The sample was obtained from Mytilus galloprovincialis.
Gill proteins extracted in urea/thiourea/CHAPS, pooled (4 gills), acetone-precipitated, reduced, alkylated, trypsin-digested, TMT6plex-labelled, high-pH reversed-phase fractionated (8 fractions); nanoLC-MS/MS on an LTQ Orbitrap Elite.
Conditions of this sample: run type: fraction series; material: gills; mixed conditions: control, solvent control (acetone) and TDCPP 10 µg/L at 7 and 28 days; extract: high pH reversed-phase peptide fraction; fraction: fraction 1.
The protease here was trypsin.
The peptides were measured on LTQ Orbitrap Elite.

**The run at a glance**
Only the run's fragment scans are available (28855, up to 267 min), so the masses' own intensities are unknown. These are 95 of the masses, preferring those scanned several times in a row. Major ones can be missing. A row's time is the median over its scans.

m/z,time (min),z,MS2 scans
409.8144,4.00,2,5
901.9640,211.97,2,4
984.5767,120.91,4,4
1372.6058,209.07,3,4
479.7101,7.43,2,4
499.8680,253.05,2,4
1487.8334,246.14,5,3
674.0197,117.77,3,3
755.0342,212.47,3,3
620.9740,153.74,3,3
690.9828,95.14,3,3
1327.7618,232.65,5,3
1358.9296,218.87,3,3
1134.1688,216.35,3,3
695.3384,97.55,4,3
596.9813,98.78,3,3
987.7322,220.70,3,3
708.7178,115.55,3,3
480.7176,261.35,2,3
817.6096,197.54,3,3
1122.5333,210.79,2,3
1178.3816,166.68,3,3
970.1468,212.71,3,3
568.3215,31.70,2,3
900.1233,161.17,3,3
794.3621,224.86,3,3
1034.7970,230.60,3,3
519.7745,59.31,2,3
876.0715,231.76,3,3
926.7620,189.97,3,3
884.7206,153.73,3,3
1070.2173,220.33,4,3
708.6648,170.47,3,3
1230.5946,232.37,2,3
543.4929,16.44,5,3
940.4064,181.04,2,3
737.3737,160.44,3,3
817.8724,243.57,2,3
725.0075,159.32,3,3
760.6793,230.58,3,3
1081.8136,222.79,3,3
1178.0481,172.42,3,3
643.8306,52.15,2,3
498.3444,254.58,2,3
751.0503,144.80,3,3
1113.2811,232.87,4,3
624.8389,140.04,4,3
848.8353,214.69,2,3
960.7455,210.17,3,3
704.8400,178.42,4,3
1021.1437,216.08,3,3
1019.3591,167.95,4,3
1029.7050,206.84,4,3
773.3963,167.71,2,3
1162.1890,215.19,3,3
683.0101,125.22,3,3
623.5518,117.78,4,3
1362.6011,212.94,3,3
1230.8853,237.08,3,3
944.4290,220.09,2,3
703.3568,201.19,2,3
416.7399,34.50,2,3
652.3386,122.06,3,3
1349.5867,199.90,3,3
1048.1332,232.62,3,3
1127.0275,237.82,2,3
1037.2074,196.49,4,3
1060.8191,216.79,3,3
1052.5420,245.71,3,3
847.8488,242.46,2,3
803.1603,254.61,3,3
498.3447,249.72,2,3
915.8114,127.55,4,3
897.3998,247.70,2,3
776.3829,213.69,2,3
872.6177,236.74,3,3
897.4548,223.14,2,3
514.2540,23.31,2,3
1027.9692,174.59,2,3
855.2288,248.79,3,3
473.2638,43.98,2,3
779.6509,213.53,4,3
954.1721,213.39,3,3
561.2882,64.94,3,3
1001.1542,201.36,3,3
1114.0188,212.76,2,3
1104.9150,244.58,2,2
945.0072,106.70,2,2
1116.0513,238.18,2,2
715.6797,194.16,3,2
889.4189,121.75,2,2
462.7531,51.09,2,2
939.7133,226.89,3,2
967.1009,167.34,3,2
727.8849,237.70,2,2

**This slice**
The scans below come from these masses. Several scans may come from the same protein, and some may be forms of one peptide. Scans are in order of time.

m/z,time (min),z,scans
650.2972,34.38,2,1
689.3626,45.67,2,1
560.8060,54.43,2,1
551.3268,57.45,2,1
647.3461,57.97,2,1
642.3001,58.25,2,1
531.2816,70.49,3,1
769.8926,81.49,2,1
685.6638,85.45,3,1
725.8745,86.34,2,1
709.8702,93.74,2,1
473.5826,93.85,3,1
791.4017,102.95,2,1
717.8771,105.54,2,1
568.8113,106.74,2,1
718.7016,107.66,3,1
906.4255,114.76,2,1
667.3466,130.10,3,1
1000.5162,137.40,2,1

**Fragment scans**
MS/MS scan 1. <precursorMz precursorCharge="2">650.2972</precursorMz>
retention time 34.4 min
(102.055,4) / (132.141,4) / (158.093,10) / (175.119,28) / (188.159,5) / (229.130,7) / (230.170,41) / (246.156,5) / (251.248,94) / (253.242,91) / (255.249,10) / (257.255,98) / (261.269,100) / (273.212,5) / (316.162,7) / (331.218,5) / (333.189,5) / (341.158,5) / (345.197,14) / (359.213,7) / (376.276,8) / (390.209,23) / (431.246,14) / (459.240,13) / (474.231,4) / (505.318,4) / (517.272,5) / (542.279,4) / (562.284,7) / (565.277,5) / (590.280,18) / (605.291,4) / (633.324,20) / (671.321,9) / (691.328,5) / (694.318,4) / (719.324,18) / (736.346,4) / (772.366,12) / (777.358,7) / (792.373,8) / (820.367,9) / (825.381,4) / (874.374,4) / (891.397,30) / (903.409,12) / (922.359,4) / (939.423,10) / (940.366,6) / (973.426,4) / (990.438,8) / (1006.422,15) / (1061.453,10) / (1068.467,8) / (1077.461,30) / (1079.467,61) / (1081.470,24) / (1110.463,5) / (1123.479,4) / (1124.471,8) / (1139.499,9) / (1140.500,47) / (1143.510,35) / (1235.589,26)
Candidates:
1. [+229.1629]-DNMETM[+15.9949]SAR (confidence 85%)
Protein: Uncharacterized protein (MGAL_10B077567, A0A8B6HIV7)
Assigned peaks: 102.06 [immonium E], 158.09 [y1-17], 175.12 [y1], 229.13 [y2-17], 230.17 [intact tag], 246.16 [y2], 316.16 [y3-17], 333.19 [y3], 345.20 [b1], 431.25 [a2], 459.24 [b2], 517.27 [y5-64], 562.28 [a3], 590.28 [b3], 691.33 [a4], 719.32 [b4], 777.36 [y7-64], 792.37 [a5], 820.37 [b5], 891.40 [y8-64], 903.41 [b6-64], 990.44 [b7-64]

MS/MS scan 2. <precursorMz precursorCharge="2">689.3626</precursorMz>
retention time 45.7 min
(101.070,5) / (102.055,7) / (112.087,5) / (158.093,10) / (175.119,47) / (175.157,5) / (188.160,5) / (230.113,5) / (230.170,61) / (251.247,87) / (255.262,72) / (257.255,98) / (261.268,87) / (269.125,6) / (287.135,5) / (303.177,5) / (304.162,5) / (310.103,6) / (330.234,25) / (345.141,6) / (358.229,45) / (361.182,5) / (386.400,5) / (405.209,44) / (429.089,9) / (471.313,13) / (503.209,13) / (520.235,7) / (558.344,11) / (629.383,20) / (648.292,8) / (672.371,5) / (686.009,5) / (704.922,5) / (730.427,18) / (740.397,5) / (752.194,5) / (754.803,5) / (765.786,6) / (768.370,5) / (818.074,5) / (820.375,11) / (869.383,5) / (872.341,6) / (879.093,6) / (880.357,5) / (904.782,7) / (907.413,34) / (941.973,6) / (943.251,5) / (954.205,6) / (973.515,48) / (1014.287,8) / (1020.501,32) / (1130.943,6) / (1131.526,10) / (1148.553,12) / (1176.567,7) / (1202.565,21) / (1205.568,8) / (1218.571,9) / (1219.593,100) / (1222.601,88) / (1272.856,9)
Candidates:
1. [+229.1629]-QISATQDTER (confidence 99%)
Protein: non-specific serine/threonine protein kinase (MGAL_10B023777, A0A8B6HGB4)
Assigned peaks: 101.07 [immonium Q], 102.06 [immonium E], 112.09 [immonium R-17], 158.09 [y1-17], 175.12 [y1], 230.17 [intact tag], 287.14 [y2-17], 304.16 [y2], 330.23 [a1], 345.14 [internal TQD], 358.23 [b1], 405.21 [y3], 471.31 [b2], 503.21 [y4-17], 520.24 [y4], 558.34 [b3], 629.38 [b4], 648.29 [y5], 730.43 [b5], 820.38 [y7], 907.41 [y8], 973.52 [b7], 1020.50 [y9]

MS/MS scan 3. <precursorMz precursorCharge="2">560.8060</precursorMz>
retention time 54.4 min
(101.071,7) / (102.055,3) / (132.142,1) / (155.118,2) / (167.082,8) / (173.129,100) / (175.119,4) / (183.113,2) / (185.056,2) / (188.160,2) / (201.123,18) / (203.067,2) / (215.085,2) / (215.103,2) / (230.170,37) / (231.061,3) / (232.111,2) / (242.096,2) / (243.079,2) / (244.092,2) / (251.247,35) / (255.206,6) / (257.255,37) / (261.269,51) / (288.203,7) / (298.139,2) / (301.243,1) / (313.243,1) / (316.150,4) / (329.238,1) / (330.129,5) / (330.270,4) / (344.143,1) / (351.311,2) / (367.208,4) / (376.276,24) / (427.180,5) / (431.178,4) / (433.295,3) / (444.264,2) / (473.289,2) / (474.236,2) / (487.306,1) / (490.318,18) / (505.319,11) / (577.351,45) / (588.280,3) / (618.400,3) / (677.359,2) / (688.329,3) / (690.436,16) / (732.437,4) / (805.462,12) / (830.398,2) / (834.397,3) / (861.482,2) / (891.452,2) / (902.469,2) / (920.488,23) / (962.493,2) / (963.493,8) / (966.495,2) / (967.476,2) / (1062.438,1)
Candidates:
1. TVDDLSNK[+229.1629] (confidence 99%)
Protein: Uncharacterized protein (MGAL_10B077567, A0A8B6HIV7)
Assigned peaks: 173.13 [a2], 183.11 [b2-18], 201.12 [b2], 203.07 [internal DD-28], 215.10 [internal VD], 230.17 [intact tag], 231.06 [internal DD], 298.14 [b3-18], 316.15 [b3], 330.13 [internal VDD], 344.14 [internal DDL], 376.28 [y1], 431.18 [b4], 473.29 [y2-17], 490.32 [y2], 577.35 [y3], 690.44 [y4], 805.46 [y5], 920.49 [y6]

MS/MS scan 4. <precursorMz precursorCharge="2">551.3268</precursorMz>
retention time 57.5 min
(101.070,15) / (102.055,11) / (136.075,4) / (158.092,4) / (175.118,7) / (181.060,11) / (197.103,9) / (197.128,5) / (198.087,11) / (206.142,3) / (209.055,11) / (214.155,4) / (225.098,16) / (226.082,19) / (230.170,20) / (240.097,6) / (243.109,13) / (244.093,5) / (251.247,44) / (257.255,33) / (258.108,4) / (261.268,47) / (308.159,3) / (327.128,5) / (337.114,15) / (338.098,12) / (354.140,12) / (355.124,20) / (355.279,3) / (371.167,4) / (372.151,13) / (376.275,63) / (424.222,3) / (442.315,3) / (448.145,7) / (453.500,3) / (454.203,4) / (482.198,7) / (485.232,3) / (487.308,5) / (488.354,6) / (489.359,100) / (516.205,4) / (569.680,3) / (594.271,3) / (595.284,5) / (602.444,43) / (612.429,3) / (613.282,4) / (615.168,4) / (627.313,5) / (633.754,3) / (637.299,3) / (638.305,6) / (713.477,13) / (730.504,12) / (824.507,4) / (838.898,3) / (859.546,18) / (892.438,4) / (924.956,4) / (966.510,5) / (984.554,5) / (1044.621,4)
Candidates:
1. QNEQILK[+229.1629] (confidence 99%)
Protein: Transporter (MGAL_10B083936, A0A8B6D558)
Assigned peaks: 101.07 [a1], 102.06 [immonium E], 225.10 [b2-18], 226.08 [b2-17], 230.17 [intact tag], 240.10 [internal EQ-18], 243.11 [b2], 244.09 [internal NE], 258.11 [internal EQ], 354.14 [b3-18], 355.12 [b3-17], 372.15 [b3], 376.28 [y1], 482.20 [b4-18], 485.23 [internal NEQI], 489.36 [y2], 595.28 [b5-18], 602.44 [y3], 713.48 [y4-17], 730.50 [y4], 859.55 [y5]

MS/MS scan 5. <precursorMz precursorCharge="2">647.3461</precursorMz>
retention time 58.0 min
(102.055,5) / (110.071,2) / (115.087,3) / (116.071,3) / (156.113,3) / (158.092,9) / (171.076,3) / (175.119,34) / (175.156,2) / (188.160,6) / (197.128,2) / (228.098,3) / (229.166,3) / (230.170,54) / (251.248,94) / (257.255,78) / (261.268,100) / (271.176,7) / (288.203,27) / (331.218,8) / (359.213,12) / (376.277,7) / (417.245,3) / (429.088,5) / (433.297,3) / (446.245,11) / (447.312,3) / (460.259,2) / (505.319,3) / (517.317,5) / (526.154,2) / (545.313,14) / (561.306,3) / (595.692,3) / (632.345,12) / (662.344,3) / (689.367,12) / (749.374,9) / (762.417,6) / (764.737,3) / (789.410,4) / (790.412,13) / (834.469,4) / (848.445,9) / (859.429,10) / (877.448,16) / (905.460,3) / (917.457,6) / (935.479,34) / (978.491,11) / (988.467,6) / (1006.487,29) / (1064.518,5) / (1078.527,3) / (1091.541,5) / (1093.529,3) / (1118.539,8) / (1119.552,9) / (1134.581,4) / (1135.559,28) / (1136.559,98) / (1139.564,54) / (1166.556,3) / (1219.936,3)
Candidates:
1. [+229.1629]-ESVSGTSELR (confidence 99%)
Protein: protein-tyrosine-phosphatase (MGAL_10B000197, A0A8B6BWG4)
Assigned peaks: 102.06 [immonium E], 158.09 [y1-17], 175.12 [y1], 230.17 [intact tag], 271.18 [y2-17], 288.20 [y2], 331.22 [a1], 359.21 [b1], 417.25 [y3], 446.25 [b2], 517.32 [a3], 545.31 [b3], 632.35 [b4], 662.34 [y6], 689.37 [b5], 749.37 [y7], 762.42 [a6], 790.41 [b6], 848.45 [y8], 859.43 [b7-18], 877.45 [b7], 935.48 [y9], 978.49 [a8], 1006.49 [b8]

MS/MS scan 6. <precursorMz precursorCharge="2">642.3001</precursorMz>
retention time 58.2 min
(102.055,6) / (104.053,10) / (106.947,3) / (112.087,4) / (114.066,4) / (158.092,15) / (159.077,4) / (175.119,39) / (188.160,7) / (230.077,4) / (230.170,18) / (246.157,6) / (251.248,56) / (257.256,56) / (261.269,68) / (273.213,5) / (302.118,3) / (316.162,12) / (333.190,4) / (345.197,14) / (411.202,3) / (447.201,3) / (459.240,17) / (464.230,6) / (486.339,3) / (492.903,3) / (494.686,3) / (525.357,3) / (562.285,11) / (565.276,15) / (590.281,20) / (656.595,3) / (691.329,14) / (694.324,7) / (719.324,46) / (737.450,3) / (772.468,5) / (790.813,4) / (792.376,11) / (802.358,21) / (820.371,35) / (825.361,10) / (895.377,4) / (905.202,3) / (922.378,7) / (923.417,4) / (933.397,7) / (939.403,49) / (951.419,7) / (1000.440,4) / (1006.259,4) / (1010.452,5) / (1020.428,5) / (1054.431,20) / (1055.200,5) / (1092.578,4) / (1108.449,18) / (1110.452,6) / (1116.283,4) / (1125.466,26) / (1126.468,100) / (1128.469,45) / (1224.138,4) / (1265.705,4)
Relative to scan 1, the neutral mass is about 15.99 Da lighter. The peaks in common include scan 1's b1, b2, b3, b4, b5, y1, y2 and y3.
Candidates:
1. [+229.1629]-DNMETMSAR (confidence 99%)
Protein: Uncharacterized protein (MGAL_10B077567, A0A8B6HIV7)
Assigned peaks: 102.06 [immonium E], 104.05 [immonium M], 112.09 [immonium R-17], 158.09 [y1-17], 175.12 [y1], 230.17 [intact tag], 246.16 [y2], 316.16 [y3-17], 333.19 [y3], 345.20 [b1], 447.20 [y4-17], 459.24 [b2], 464.23 [y4], 562.29 [a3], 565.28 [y5], 590.28 [b3], 691.33 [a4], 694.32 [y6], 719.32 [b4], 792.38 [a5], 802.36 [b5-18], 820.37 [b5], 825.36 [y7], 922.38 [y8-17], 923.42 [a6], 933.40 [b6-18], 939.40 [y8], 951.42 [b6], 1020.43 [b7-18]

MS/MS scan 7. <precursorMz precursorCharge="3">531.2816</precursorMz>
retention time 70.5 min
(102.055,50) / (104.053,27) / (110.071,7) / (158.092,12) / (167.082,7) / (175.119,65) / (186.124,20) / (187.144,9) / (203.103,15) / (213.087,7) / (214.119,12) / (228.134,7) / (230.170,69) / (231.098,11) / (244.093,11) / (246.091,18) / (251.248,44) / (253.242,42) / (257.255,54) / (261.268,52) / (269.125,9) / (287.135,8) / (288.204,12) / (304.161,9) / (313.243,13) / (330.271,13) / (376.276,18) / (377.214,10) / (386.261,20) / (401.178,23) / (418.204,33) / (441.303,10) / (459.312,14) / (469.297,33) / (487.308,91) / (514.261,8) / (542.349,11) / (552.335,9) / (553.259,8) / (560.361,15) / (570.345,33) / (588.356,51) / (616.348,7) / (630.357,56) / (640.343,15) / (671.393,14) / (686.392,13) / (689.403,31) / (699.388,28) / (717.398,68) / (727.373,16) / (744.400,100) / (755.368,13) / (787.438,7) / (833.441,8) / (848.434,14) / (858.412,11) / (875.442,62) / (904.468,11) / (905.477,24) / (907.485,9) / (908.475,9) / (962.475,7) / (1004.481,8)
Candidates:
1. EK[+229.1629]TEMNVLNER (confidence 99%)
Protein: Uncharacterized protein (MGAL_10B077567, A0A8B6HIV7)
Assigned peaks: 102.06 [a1], 104.05 [immonium M], 158.09 [y1-17], 175.12 [y1], 186.12 [internal NV-28], 203.10 [internal TE-28], 213.09 [internal TE-18], 214.12 [internal NV], 228.13 [internal LN], 230.17 [intact tag], 231.10 [internal TE], 244.09 [internal NE], 246.09 [internal MN], 287.14 [y2-17], 304.16 [y2], 401.18 [y3-17], 418.20 [y3], 459.31 [a2], 469.30 [b2-18], 487.31 [b2], 514.26 [y4-17], 560.36 [a3], 570.35 [b3-18], 588.36 [b3], 630.36 [y5], 689.40 [a4], 699.39 [b4-18], 717.40 [b4], 727.37 [y6-17], 744.40 [y6], 848.43 [b5], 858.41 [y7-17], 875.44 [y7], 962.48 [b6], 1004.48 [y8]

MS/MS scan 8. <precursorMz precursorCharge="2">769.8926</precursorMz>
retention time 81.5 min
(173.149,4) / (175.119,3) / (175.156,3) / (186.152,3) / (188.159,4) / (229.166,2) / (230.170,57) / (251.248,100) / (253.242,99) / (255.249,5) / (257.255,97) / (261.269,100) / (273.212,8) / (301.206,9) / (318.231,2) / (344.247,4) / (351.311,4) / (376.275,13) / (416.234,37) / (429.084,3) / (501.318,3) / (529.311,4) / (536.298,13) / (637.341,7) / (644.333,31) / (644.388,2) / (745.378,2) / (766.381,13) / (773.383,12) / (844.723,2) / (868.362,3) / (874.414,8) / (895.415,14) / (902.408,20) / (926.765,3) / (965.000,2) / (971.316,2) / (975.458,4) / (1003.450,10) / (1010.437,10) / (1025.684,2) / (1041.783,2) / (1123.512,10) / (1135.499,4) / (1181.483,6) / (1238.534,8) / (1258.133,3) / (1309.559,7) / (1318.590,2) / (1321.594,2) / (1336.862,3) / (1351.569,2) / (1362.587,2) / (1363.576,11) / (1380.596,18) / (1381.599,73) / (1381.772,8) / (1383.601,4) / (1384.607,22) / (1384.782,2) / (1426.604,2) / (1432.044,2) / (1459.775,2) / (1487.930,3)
Candidates:
1. [+229.1629]-ADLDEETC[+57.0215]K[+229.1629] (confidence 90%)
Protein: Uncharacterized protein (MGAL_10B077567, A0A8B6HIV7)
Assigned peaks: 230.17 [intact tag], 273.21 [a1], 301.21 [b1], 376.28 [y1], 416.23 [b2], 501.32 [a3], 529.31 [b3], 536.30 [y2], 637.34 [y3], 644.33 [b4], 766.38 [y4], 773.38 [b5], 895.42 [y5], 902.41 [b6]

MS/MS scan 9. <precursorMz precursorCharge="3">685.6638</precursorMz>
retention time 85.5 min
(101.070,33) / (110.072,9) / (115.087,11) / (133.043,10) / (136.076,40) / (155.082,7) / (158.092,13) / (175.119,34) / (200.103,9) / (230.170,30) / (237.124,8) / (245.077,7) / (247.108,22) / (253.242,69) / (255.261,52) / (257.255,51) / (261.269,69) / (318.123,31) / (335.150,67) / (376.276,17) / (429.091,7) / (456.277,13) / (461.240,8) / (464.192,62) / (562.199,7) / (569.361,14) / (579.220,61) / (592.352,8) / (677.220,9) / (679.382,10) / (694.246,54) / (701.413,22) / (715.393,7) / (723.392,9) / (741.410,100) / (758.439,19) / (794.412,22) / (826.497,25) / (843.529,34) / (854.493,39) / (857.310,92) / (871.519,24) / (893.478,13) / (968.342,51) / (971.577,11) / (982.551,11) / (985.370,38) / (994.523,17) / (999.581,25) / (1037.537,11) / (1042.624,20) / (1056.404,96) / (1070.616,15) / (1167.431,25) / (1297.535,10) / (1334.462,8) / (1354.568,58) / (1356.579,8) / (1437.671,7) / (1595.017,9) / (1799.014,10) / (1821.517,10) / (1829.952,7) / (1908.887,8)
Candidates:
1. [+229.1629]-SRLDGLQAQYDDEC[+57.0215]R (confidence 99%)
Protein: Uncharacterized protein (MGAL_10B077567, A0A8B6HIV7)
Assigned peaks: 101.07 [immonium Q], 133.04 [immonium C(cam)], 136.08 [immonium Y], 158.09 [y1-17], 175.12 [y1], 200.10 [internal QA], 230.17 [intact tag], 245.08 [internal DE], 318.12 [y2-17], 335.15 [y2], 456.28 [b2-17], 464.19 [y3], 569.36 [b3-17], 579.22 [y4], 677.22 [y5-17], 694.25 [y5], 701.41 [b4], 741.41 [b5-17], 758.44 [b5], 843.53 [a6], 854.49 [b6-17], 857.31 [y6], 871.52 [b6], 968.34 [y7-17], 982.55 [b7-17], 985.37 [y7], 999.58 [b7], 1042.62 [a8], 1056.40 [y8], 1070.62 [b8], 1167.43 [y9-17], 1354.57 [y11]

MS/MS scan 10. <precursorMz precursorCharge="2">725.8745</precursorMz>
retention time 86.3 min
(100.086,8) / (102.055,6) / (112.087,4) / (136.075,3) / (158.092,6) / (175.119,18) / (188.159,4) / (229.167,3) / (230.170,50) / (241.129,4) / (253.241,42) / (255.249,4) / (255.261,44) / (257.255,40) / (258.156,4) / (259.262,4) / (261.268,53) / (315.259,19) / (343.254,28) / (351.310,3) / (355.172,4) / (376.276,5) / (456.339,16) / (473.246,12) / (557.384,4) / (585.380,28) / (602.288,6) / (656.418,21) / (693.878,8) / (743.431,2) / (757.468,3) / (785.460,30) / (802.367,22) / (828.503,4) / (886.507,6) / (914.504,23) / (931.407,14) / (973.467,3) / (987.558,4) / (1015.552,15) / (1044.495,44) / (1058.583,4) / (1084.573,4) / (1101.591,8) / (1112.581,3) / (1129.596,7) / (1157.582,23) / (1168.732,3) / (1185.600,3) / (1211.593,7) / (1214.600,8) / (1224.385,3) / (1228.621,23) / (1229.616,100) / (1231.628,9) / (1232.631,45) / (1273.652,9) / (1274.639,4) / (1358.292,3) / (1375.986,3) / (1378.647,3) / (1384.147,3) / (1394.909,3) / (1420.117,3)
Candidates:
1. [+229.1629]-LLEAEETNM[+15.9949]R (confidence 99%)
Protein: Uncharacterized protein (MGAL_10B077567, A0A8B6HIV7)
Assigned peaks: 102.06 [immonium E], 112.09 [immonium R-17], 158.09 [y1-17], 175.12 [y1], 230.17 [intact tag], 258.16 [y2-64], 315.26 [a1], 343.25 [b1], 456.34 [b2], 473.25 [y4-64], 557.38 [a3], 585.38 [b3], 602.29 [y5-64], 656.42 [b4], 693.88 [p-64^2], 757.47 [a5], 785.46 [b5], 802.37 [y7-64], 886.51 [a6], 914.50 [b6], 931.41 [y8-64], 987.56 [a7], 1015.55 [b7], 1044.50 [y9-64], 1129.60 [b8]

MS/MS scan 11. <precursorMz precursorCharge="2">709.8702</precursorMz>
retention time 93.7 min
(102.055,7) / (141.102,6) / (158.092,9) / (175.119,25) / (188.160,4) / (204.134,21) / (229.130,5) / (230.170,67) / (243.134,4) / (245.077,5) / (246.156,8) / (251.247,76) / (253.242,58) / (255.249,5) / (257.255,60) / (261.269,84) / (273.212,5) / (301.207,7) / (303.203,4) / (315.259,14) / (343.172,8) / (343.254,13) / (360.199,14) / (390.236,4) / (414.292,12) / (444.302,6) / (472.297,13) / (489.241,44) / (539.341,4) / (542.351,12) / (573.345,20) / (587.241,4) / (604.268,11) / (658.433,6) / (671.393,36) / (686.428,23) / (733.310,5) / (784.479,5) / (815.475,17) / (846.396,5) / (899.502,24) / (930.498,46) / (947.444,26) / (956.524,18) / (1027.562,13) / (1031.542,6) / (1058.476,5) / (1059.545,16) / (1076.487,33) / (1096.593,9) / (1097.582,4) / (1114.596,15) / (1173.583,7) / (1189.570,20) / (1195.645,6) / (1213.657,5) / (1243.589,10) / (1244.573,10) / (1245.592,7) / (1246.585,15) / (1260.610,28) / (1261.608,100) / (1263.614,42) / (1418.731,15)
Candidates:
1. [+229.1629]-IETLEDENAR (confidence 99%)
Protein: Uncharacterized protein (MGAL_10B077567, A0A8B6HIV7)
Assigned peaks: 102.06 [immonium E], 158.09 [y1-17], 175.12 [y1], 229.13 [y2-17], 230.17 [intact tag], 246.16 [y2], 315.26 [a1], 343.17 [y3-17], 343.25 [b1], 360.20 [y3], 444.30 [a2], 472.30 [b2], 489.24 [y4], 573.35 [b3], 587.24 [y5-17], 604.27 [y5], 658.43 [a4], 686.43 [b4], 733.31 [y6], 815.48 [b5], 846.40 [y7], 930.50 [b6], 947.44 [y8], 1031.54 [a7], 1058.48 [y9-18], 1059.55 [b7], 1076.49 [y9], 1173.58 [b8], 1418.73 [p]

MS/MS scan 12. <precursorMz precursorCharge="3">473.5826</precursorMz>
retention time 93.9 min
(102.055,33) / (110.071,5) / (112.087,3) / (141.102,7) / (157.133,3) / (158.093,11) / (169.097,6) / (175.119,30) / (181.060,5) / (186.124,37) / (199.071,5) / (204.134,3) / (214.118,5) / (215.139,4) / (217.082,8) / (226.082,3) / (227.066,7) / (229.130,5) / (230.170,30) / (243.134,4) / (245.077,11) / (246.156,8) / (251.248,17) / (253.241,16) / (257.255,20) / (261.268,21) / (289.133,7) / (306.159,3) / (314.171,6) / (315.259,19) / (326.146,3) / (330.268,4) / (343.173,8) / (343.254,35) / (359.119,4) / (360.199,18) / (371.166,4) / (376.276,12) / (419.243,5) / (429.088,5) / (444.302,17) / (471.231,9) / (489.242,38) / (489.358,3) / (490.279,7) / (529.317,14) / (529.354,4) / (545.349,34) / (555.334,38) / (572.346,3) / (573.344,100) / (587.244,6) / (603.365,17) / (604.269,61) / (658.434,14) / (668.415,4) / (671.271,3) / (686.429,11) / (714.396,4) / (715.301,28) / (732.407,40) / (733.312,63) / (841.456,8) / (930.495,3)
Same neutral mass as scan 11, in a different charge state and at about the same time. The peaks in common include scan 11's b4, b6, y1, y2, y3, y4, y5 and y6.
Candidates:
1. [+229.1629]-IETLEDENAR (confidence 99%)
Protein: Uncharacterized protein (MGAL_10B077567, A0A8B6HIV7)
Assigned peaks: 102.06 [immonium E], 112.09 [immonium R-17], 158.09 [y1-17], 175.12 [y1], 215.14 [internal TL], 217.08 [internal ED-28], 227.07 [internal ED-18], 229.13 [y2-17], 230.17 [intact tag], 243.13 [internal LE], 245.08 [internal ED], 246.16 [y2], 315.26 [a1], 343.17 [y3-17], 343.25 [b1], 359.12 [internal DEN], 360.20 [y3], 444.30 [a2], 471.23 [y4-18], 489.24 [y4], 545.35 [a3], 555.33 [b3-18], 573.34 [b3], 587.24 [y5-17], 604.27 [y5], 658.43 [a4], 668.42 [b4-18], 686.43 [b4], 715.30 [y6-18], 733.31 [y6], 930.50 [b6]

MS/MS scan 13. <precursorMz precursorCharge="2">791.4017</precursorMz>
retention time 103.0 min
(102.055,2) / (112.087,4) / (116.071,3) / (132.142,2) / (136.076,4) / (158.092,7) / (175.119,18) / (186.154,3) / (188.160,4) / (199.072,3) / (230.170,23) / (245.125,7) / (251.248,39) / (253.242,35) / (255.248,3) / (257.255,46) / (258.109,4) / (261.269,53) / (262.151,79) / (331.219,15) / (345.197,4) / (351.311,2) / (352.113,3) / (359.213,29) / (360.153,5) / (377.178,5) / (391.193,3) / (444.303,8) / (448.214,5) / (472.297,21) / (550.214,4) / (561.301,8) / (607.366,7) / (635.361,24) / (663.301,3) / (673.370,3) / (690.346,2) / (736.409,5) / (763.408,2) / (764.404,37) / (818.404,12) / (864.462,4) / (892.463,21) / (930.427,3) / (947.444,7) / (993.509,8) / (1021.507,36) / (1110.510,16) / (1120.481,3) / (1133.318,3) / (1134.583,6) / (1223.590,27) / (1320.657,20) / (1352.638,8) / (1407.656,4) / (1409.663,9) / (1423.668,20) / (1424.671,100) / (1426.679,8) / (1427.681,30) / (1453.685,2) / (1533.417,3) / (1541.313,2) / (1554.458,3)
Candidates:
1. [+229.1629]-ELYEQEIADSR (confidence 99%)
Protein: Uncharacterized protein (MGAL_10B077567, A0A8B6HIV7)
Assigned peaks: 102.06 [immonium E], 112.09 [immonium R-17], 136.08 [immonium Y], 158.09 [y1-17], 175.12 [y1], 230.17 [intact tag], 245.13 [y2-17], 258.11 [internal EQ], 262.15 [y2], 331.22 [a1], 359.21 [b1], 360.15 [y3-17], 377.18 [y3], 444.30 [a2], 448.21 [y4], 472.30 [b2], 550.21 [internal YEQE], 561.30 [y5], 607.37 [a3], 635.36 [b3], 690.35 [y6], 736.41 [a4], 764.40 [b4], 818.40 [y7], 864.46 [a5], 892.46 [b5], 930.43 [y8-17], 947.44 [y8], 993.51 [a6], 1021.51 [b6], 1110.51 [y9], 1134.58 [b7], 1223.59 [y10], 1320.66 [b9]

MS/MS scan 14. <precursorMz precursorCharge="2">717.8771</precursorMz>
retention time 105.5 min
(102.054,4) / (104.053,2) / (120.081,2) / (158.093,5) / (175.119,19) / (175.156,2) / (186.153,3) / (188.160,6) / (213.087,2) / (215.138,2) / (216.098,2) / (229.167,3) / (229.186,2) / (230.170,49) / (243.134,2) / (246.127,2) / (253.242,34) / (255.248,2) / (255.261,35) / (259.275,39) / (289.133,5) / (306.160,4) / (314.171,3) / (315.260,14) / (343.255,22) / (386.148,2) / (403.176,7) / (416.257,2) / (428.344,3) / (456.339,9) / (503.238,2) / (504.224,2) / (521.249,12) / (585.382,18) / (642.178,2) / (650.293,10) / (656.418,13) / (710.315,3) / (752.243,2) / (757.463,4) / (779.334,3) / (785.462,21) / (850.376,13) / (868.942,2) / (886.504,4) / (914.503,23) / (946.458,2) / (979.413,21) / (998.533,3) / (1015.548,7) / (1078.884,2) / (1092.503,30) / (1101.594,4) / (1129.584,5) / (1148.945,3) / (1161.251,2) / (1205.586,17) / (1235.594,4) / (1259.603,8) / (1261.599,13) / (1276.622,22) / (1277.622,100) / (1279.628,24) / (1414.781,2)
Compared with scan 10, the neutral mass is about 15.99 Da lighter. Recurring here: that scan's b1, b2, b3, b4, b5, b6, b7 and y1.
Candidates:
1. [+229.1629]-LLEAEETNMR (confidence 99%)
Protein: Uncharacterized protein (MGAL_10B077567, A0A8B6HIV7)
Assigned peaks: 102.05 [immonium E], 104.05 [immonium M], 158.09 [y1-17], 175.12 [y1], 230.17 [intact tag], 289.13 [y2-17], 306.16 [y2], 314.17 [internal LEA], 315.26 [a1], 343.26 [b1], 403.18 [y3-17], 428.34 [a2], 456.34 [b2], 503.24 [y4-18], 504.22 [y4-17], 521.25 [y4], 585.38 [b3], 650.29 [y5], 656.42 [b4], 757.46 [a5], 779.33 [y6], 785.46 [b5], 850.38 [y7], 886.50 [a6], 914.50 [b6], 979.41 [y8], 1015.55 [b7], 1092.50 [y9]

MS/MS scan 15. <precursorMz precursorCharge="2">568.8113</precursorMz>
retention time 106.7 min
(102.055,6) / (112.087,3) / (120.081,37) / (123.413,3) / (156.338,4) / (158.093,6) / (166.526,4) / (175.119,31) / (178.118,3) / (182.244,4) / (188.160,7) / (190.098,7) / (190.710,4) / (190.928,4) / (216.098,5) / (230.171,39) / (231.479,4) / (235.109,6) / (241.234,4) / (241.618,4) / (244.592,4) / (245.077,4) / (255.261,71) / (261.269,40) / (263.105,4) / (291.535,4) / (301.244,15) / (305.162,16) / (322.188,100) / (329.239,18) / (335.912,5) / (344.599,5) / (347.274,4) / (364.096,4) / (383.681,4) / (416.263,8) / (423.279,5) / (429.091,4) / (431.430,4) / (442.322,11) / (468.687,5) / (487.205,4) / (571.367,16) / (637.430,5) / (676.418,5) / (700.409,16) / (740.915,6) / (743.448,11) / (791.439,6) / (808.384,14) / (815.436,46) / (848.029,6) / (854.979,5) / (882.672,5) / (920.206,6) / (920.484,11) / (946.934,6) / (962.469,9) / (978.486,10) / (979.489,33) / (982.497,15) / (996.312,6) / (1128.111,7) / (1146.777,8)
Candidates:
1. [+229.1629]-VLEEDFR (confidence 85%)
Protein: Aggrecan x1 core isoform (AM593_02602, A0A3L5TSB6)
Assigned peaks: 102.06 [immonium E], 112.09 [immonium R-17], 120.08 [immonium F], 158.09 [y1-17], 175.12 [y1], 230.17 [intact tag], 235.11 [internal DF-28], 245.08 [internal ED], 263.11 [internal DF], 301.24 [a1], 305.16 [y2-17], 322.19 [y2], 329.24 [b1], 442.32 [b2], 487.21 [internal LEED], 571.37 [b3], 700.41 [b4], 808.38 [y6], 815.44 [b5]

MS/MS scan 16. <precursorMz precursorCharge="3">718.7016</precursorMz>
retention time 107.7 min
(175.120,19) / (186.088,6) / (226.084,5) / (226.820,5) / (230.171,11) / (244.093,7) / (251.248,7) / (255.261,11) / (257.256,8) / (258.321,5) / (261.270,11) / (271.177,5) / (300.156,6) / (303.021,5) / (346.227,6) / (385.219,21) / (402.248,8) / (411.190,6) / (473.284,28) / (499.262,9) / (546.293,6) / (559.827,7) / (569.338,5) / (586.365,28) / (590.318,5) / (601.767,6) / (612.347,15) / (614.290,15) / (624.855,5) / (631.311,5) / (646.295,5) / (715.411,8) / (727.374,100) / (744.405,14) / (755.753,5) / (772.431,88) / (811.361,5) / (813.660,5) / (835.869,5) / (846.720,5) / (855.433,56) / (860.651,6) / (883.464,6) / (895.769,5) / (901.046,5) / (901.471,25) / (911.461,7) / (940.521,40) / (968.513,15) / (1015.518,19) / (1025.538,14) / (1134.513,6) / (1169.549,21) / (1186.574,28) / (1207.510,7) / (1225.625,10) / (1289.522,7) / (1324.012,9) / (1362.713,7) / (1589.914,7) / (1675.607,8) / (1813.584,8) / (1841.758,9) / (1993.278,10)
Candidates:
1. IDRLNDQLGNNEGELANLR (confidence 99%)
Protein: Uncharacterized protein (MGAL_10B077567, A0A8B6HIV7)
Assigned peaks: 175.12 [y1], 186.09 [internal AN], 244.09 [internal DQ], 271.18 [y2-17], 300.16 [internal GEL], 385.22 [b3], 402.25 [y3], 473.28 [y4], 499.26 [y9-18^2], 569.34 [y5-17], 586.37 [y5], 612.35 [b5], 715.41 [y6], 727.37 [b6], 772.43 [y7], 855.43 [b7], 883.46 [y8-18], 901.47 [y8], 940.52 [a8], 968.51 [b8], 1015.52 [y9], 1025.54 [b9], 1169.55 [y11-17], 1186.57 [y11]

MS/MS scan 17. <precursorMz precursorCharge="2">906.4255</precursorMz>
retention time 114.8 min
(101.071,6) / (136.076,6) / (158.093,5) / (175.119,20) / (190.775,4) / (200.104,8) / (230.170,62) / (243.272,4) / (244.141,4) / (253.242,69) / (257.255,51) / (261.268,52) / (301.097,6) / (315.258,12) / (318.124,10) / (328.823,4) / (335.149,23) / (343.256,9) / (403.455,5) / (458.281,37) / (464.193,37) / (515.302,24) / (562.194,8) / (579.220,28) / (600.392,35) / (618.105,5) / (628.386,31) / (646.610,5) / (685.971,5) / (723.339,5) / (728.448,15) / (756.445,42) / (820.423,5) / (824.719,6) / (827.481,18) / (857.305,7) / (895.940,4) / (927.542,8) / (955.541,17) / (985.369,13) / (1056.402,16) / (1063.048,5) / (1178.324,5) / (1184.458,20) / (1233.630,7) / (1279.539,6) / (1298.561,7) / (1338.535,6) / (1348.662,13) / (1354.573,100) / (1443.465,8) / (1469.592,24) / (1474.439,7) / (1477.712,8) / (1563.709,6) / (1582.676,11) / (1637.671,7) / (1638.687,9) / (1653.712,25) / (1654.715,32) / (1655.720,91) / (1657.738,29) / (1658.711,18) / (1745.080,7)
Relative to scan 9, this peptide measures about 243.13 Da lighter. Shared peaks include scan 9's y1, y2, y3, y4, y6, y7, y8 and y11. Shifted by that mass: that scan's b4 to 458.28 (b2 here), b5 to 515.30 (b3 here), b6 to 628.39 (b4 here), b7 to 756.45 (b5 here), b8 to 827.48 (b6 here).
Candidates:
1. [+229.1629]-LDGLQAQYDDEC[+57.0215]R (confidence 99%)
Protein: Uncharacterized protein (MGAL_10B077567, A0A8B6HIV7)
Assigned peaks: 101.07 [immonium Q], 136.08 [immonium Y], 158.09 [y1-17], 175.12 [y1], 200.10 [internal QA], 230.17 [intact tag], 315.26 [a1], 318.12 [y2-17], 335.15 [y2], 343.26 [b1], 458.28 [b2], 464.19 [y3], 515.30 [b3], 562.19 [y4-17], 579.22 [y4], 600.39 [a4], 628.39 [b4], 728.45 [a5], 756.45 [b5], 827.48 [b6], 857.31 [y6], 927.54 [a7], 955.54 [b7], 985.37 [y7], 1056.40 [y8], 1184.46 [y9], 1233.63 [b9], 1279.54 [y10-18], 1348.66 [b10], 1354.57 [y11], 1469.59 [y12], 1477.71 [b11]

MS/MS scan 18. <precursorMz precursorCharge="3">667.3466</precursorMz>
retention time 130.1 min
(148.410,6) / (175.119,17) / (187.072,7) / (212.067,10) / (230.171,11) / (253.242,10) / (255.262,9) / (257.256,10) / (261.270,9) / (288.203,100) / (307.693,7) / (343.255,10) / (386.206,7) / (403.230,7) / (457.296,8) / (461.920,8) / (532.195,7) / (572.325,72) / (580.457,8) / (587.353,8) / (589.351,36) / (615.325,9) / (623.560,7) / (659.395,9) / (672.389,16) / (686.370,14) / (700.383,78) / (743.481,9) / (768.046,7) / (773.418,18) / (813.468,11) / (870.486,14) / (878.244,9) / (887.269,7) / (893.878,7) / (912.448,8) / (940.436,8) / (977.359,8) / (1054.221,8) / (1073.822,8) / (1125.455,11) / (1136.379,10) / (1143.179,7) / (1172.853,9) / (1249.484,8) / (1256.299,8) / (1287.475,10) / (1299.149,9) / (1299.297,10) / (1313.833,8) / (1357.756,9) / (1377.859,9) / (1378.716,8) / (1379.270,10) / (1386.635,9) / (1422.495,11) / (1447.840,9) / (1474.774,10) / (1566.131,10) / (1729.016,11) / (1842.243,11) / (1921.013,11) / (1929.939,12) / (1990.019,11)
Candidates:
1. [+229.1629]-LNDQLGNNEGELAN[+0.9840]LR (confidence 99%)
Protein: Uncharacterized protein (MGAL_10B077567, A0A8B6HIV7)
Assigned peaks: 175.12 [y1], 187.07 [internal EG], 230.17 [intact tag], 288.20 [y2], 343.26 [b1], 386.21 [y3-17], 403.23 [y3], 457.30 [b2], 572.33 [b3], 587.35 [y5], 672.39 [a4], 700.38 [b4], 773.42 [y7], 813.47 [b5], 870.49 [b6]

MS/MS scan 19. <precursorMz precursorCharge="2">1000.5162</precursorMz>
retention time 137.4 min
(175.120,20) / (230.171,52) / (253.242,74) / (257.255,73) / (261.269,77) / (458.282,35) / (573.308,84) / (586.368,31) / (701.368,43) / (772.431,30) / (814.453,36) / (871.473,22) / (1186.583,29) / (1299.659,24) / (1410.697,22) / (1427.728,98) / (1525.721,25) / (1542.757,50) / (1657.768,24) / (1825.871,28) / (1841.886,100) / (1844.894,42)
Relative to scan 16, this peptide measures about 154.07 Da lighter. The peaks in common include scan 16's y1, y5, y7 and y11. Shifted by that mass: that scan's b5 to 458.28 (b2 here), b6 to 573.31 (b3 here), b7 to 701.37 (b4 here), b8 to 814.45 (b5 here), b9 to 871.47 (b6 here).
Candidates:
1. [+229.1629]-LN[+0.9840]DQLGNNEGELANLR (confidence 99%)
Protein: Uncharacterized protein (MGAL_10B077567, A0A8B6HIV7)
Assigned peaks: 175.12 [y1], 230.17 [intact tag], 458.28 [b2], 573.31 [b3], 586.37 [y5], 701.37 [b4], 772.43 [y7], 814.45 [b5], 871.47 [b6], 1186.58 [y11], 1299.66 [y12], 1410.70 [y13-17], 1427.73 [y13], 1525.72 [y14-17], 1542.76 [y14], 1657.77 [y15]

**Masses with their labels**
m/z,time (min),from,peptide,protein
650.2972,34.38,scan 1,[+229.1629]-DNMETM[+15.9949]SAR,Uncharacterized protein (A0A8B6HIV7)
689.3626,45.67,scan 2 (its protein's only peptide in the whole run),[+229.1629]-QISATQDTER,non-specific serine/threonine protein kinase (A0A8B6HGB4) (rests on one peptide)
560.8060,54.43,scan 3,TVDDLSNK[+229.1629],Uncharacterized protein (A0A8B6HIV7)
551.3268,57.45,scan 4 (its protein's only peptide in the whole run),QNEQILK[+229.1629],Transporter (A0A8B6D558) (rests on one peptide)
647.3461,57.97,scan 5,[+229.1629]-ESVSGTSELR,protein-tyrosine-phosphatase (A0A8B6BWG4)
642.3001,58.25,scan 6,[+229.1629]-DNMETMSAR,Uncharacterized protein (A0A8B6HIV7)
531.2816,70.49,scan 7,EK[+229.1629]TEMNVLNER,Uncharacterized protein (A0A8B6HIV7)
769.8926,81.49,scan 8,[+229.1629]-ADLDEETC[+57.0215]K[+229.1629],Uncharacterized protein (A0A8B6HIV7)
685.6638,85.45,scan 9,[+229.1629]-SRLDGLQAQYDDEC[+57.0215]R,Uncharacterized protein (A0A8B6HIV7)
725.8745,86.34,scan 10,[+229.1629]-LLEAEETNM[+15.9949]R,Uncharacterized protein (A0A8B6HIV7)
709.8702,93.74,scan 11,[+229.1629]-IETLEDENAR,Uncharacterized protein (A0A8B6HIV7)
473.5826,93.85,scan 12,[+229.1629]-IETLEDENAR,Uncharacterized protein (A0A8B6HIV7)
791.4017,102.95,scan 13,[+229.1629]-ELYEQEIADSR,Uncharacterized protein (A0A8B6HIV7)
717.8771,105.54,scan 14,[+229.1629]-LLEAEETNMR,Uncharacterized protein (A0A8B6HIV7)
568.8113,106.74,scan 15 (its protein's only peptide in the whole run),[+229.1629]-VLEEDFR,Aggrecan x1 core isoform (A0A3L5TSB6) (rests on one peptide)
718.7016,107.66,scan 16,IDRLNDQLGNNEGELANLR,Uncharacterized protein (A0A8B6HIV7)
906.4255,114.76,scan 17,[+229.1629]-LDGLQAQYDDEC[+57.0215]R,Uncharacterized protein (A0A8B6HIV7)
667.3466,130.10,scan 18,[+229.1629]-LNDQLGNNEGELAN[+0.9840]LR,Uncharacterized protein (A0A8B6HIV7)
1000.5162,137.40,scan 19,[+229.1629]-LN[+0.9840]DQLGNNEGELANLR,Uncharacterized protein (A0A8B6HIV7)

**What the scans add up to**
- Scans 1, 3, 6, 7, 8, 9, 10, 11, 12, 13, 14, 16, 17, 18 and 19: 11 peptides of Uncharacterized protein (MGAL_10B077567, A0A8B6HIV7). These scans cover residues 81-91, 129-139, 176-202, 205-214, 231-239, 328-336, 365-379 and 426-435 of its 590 residues.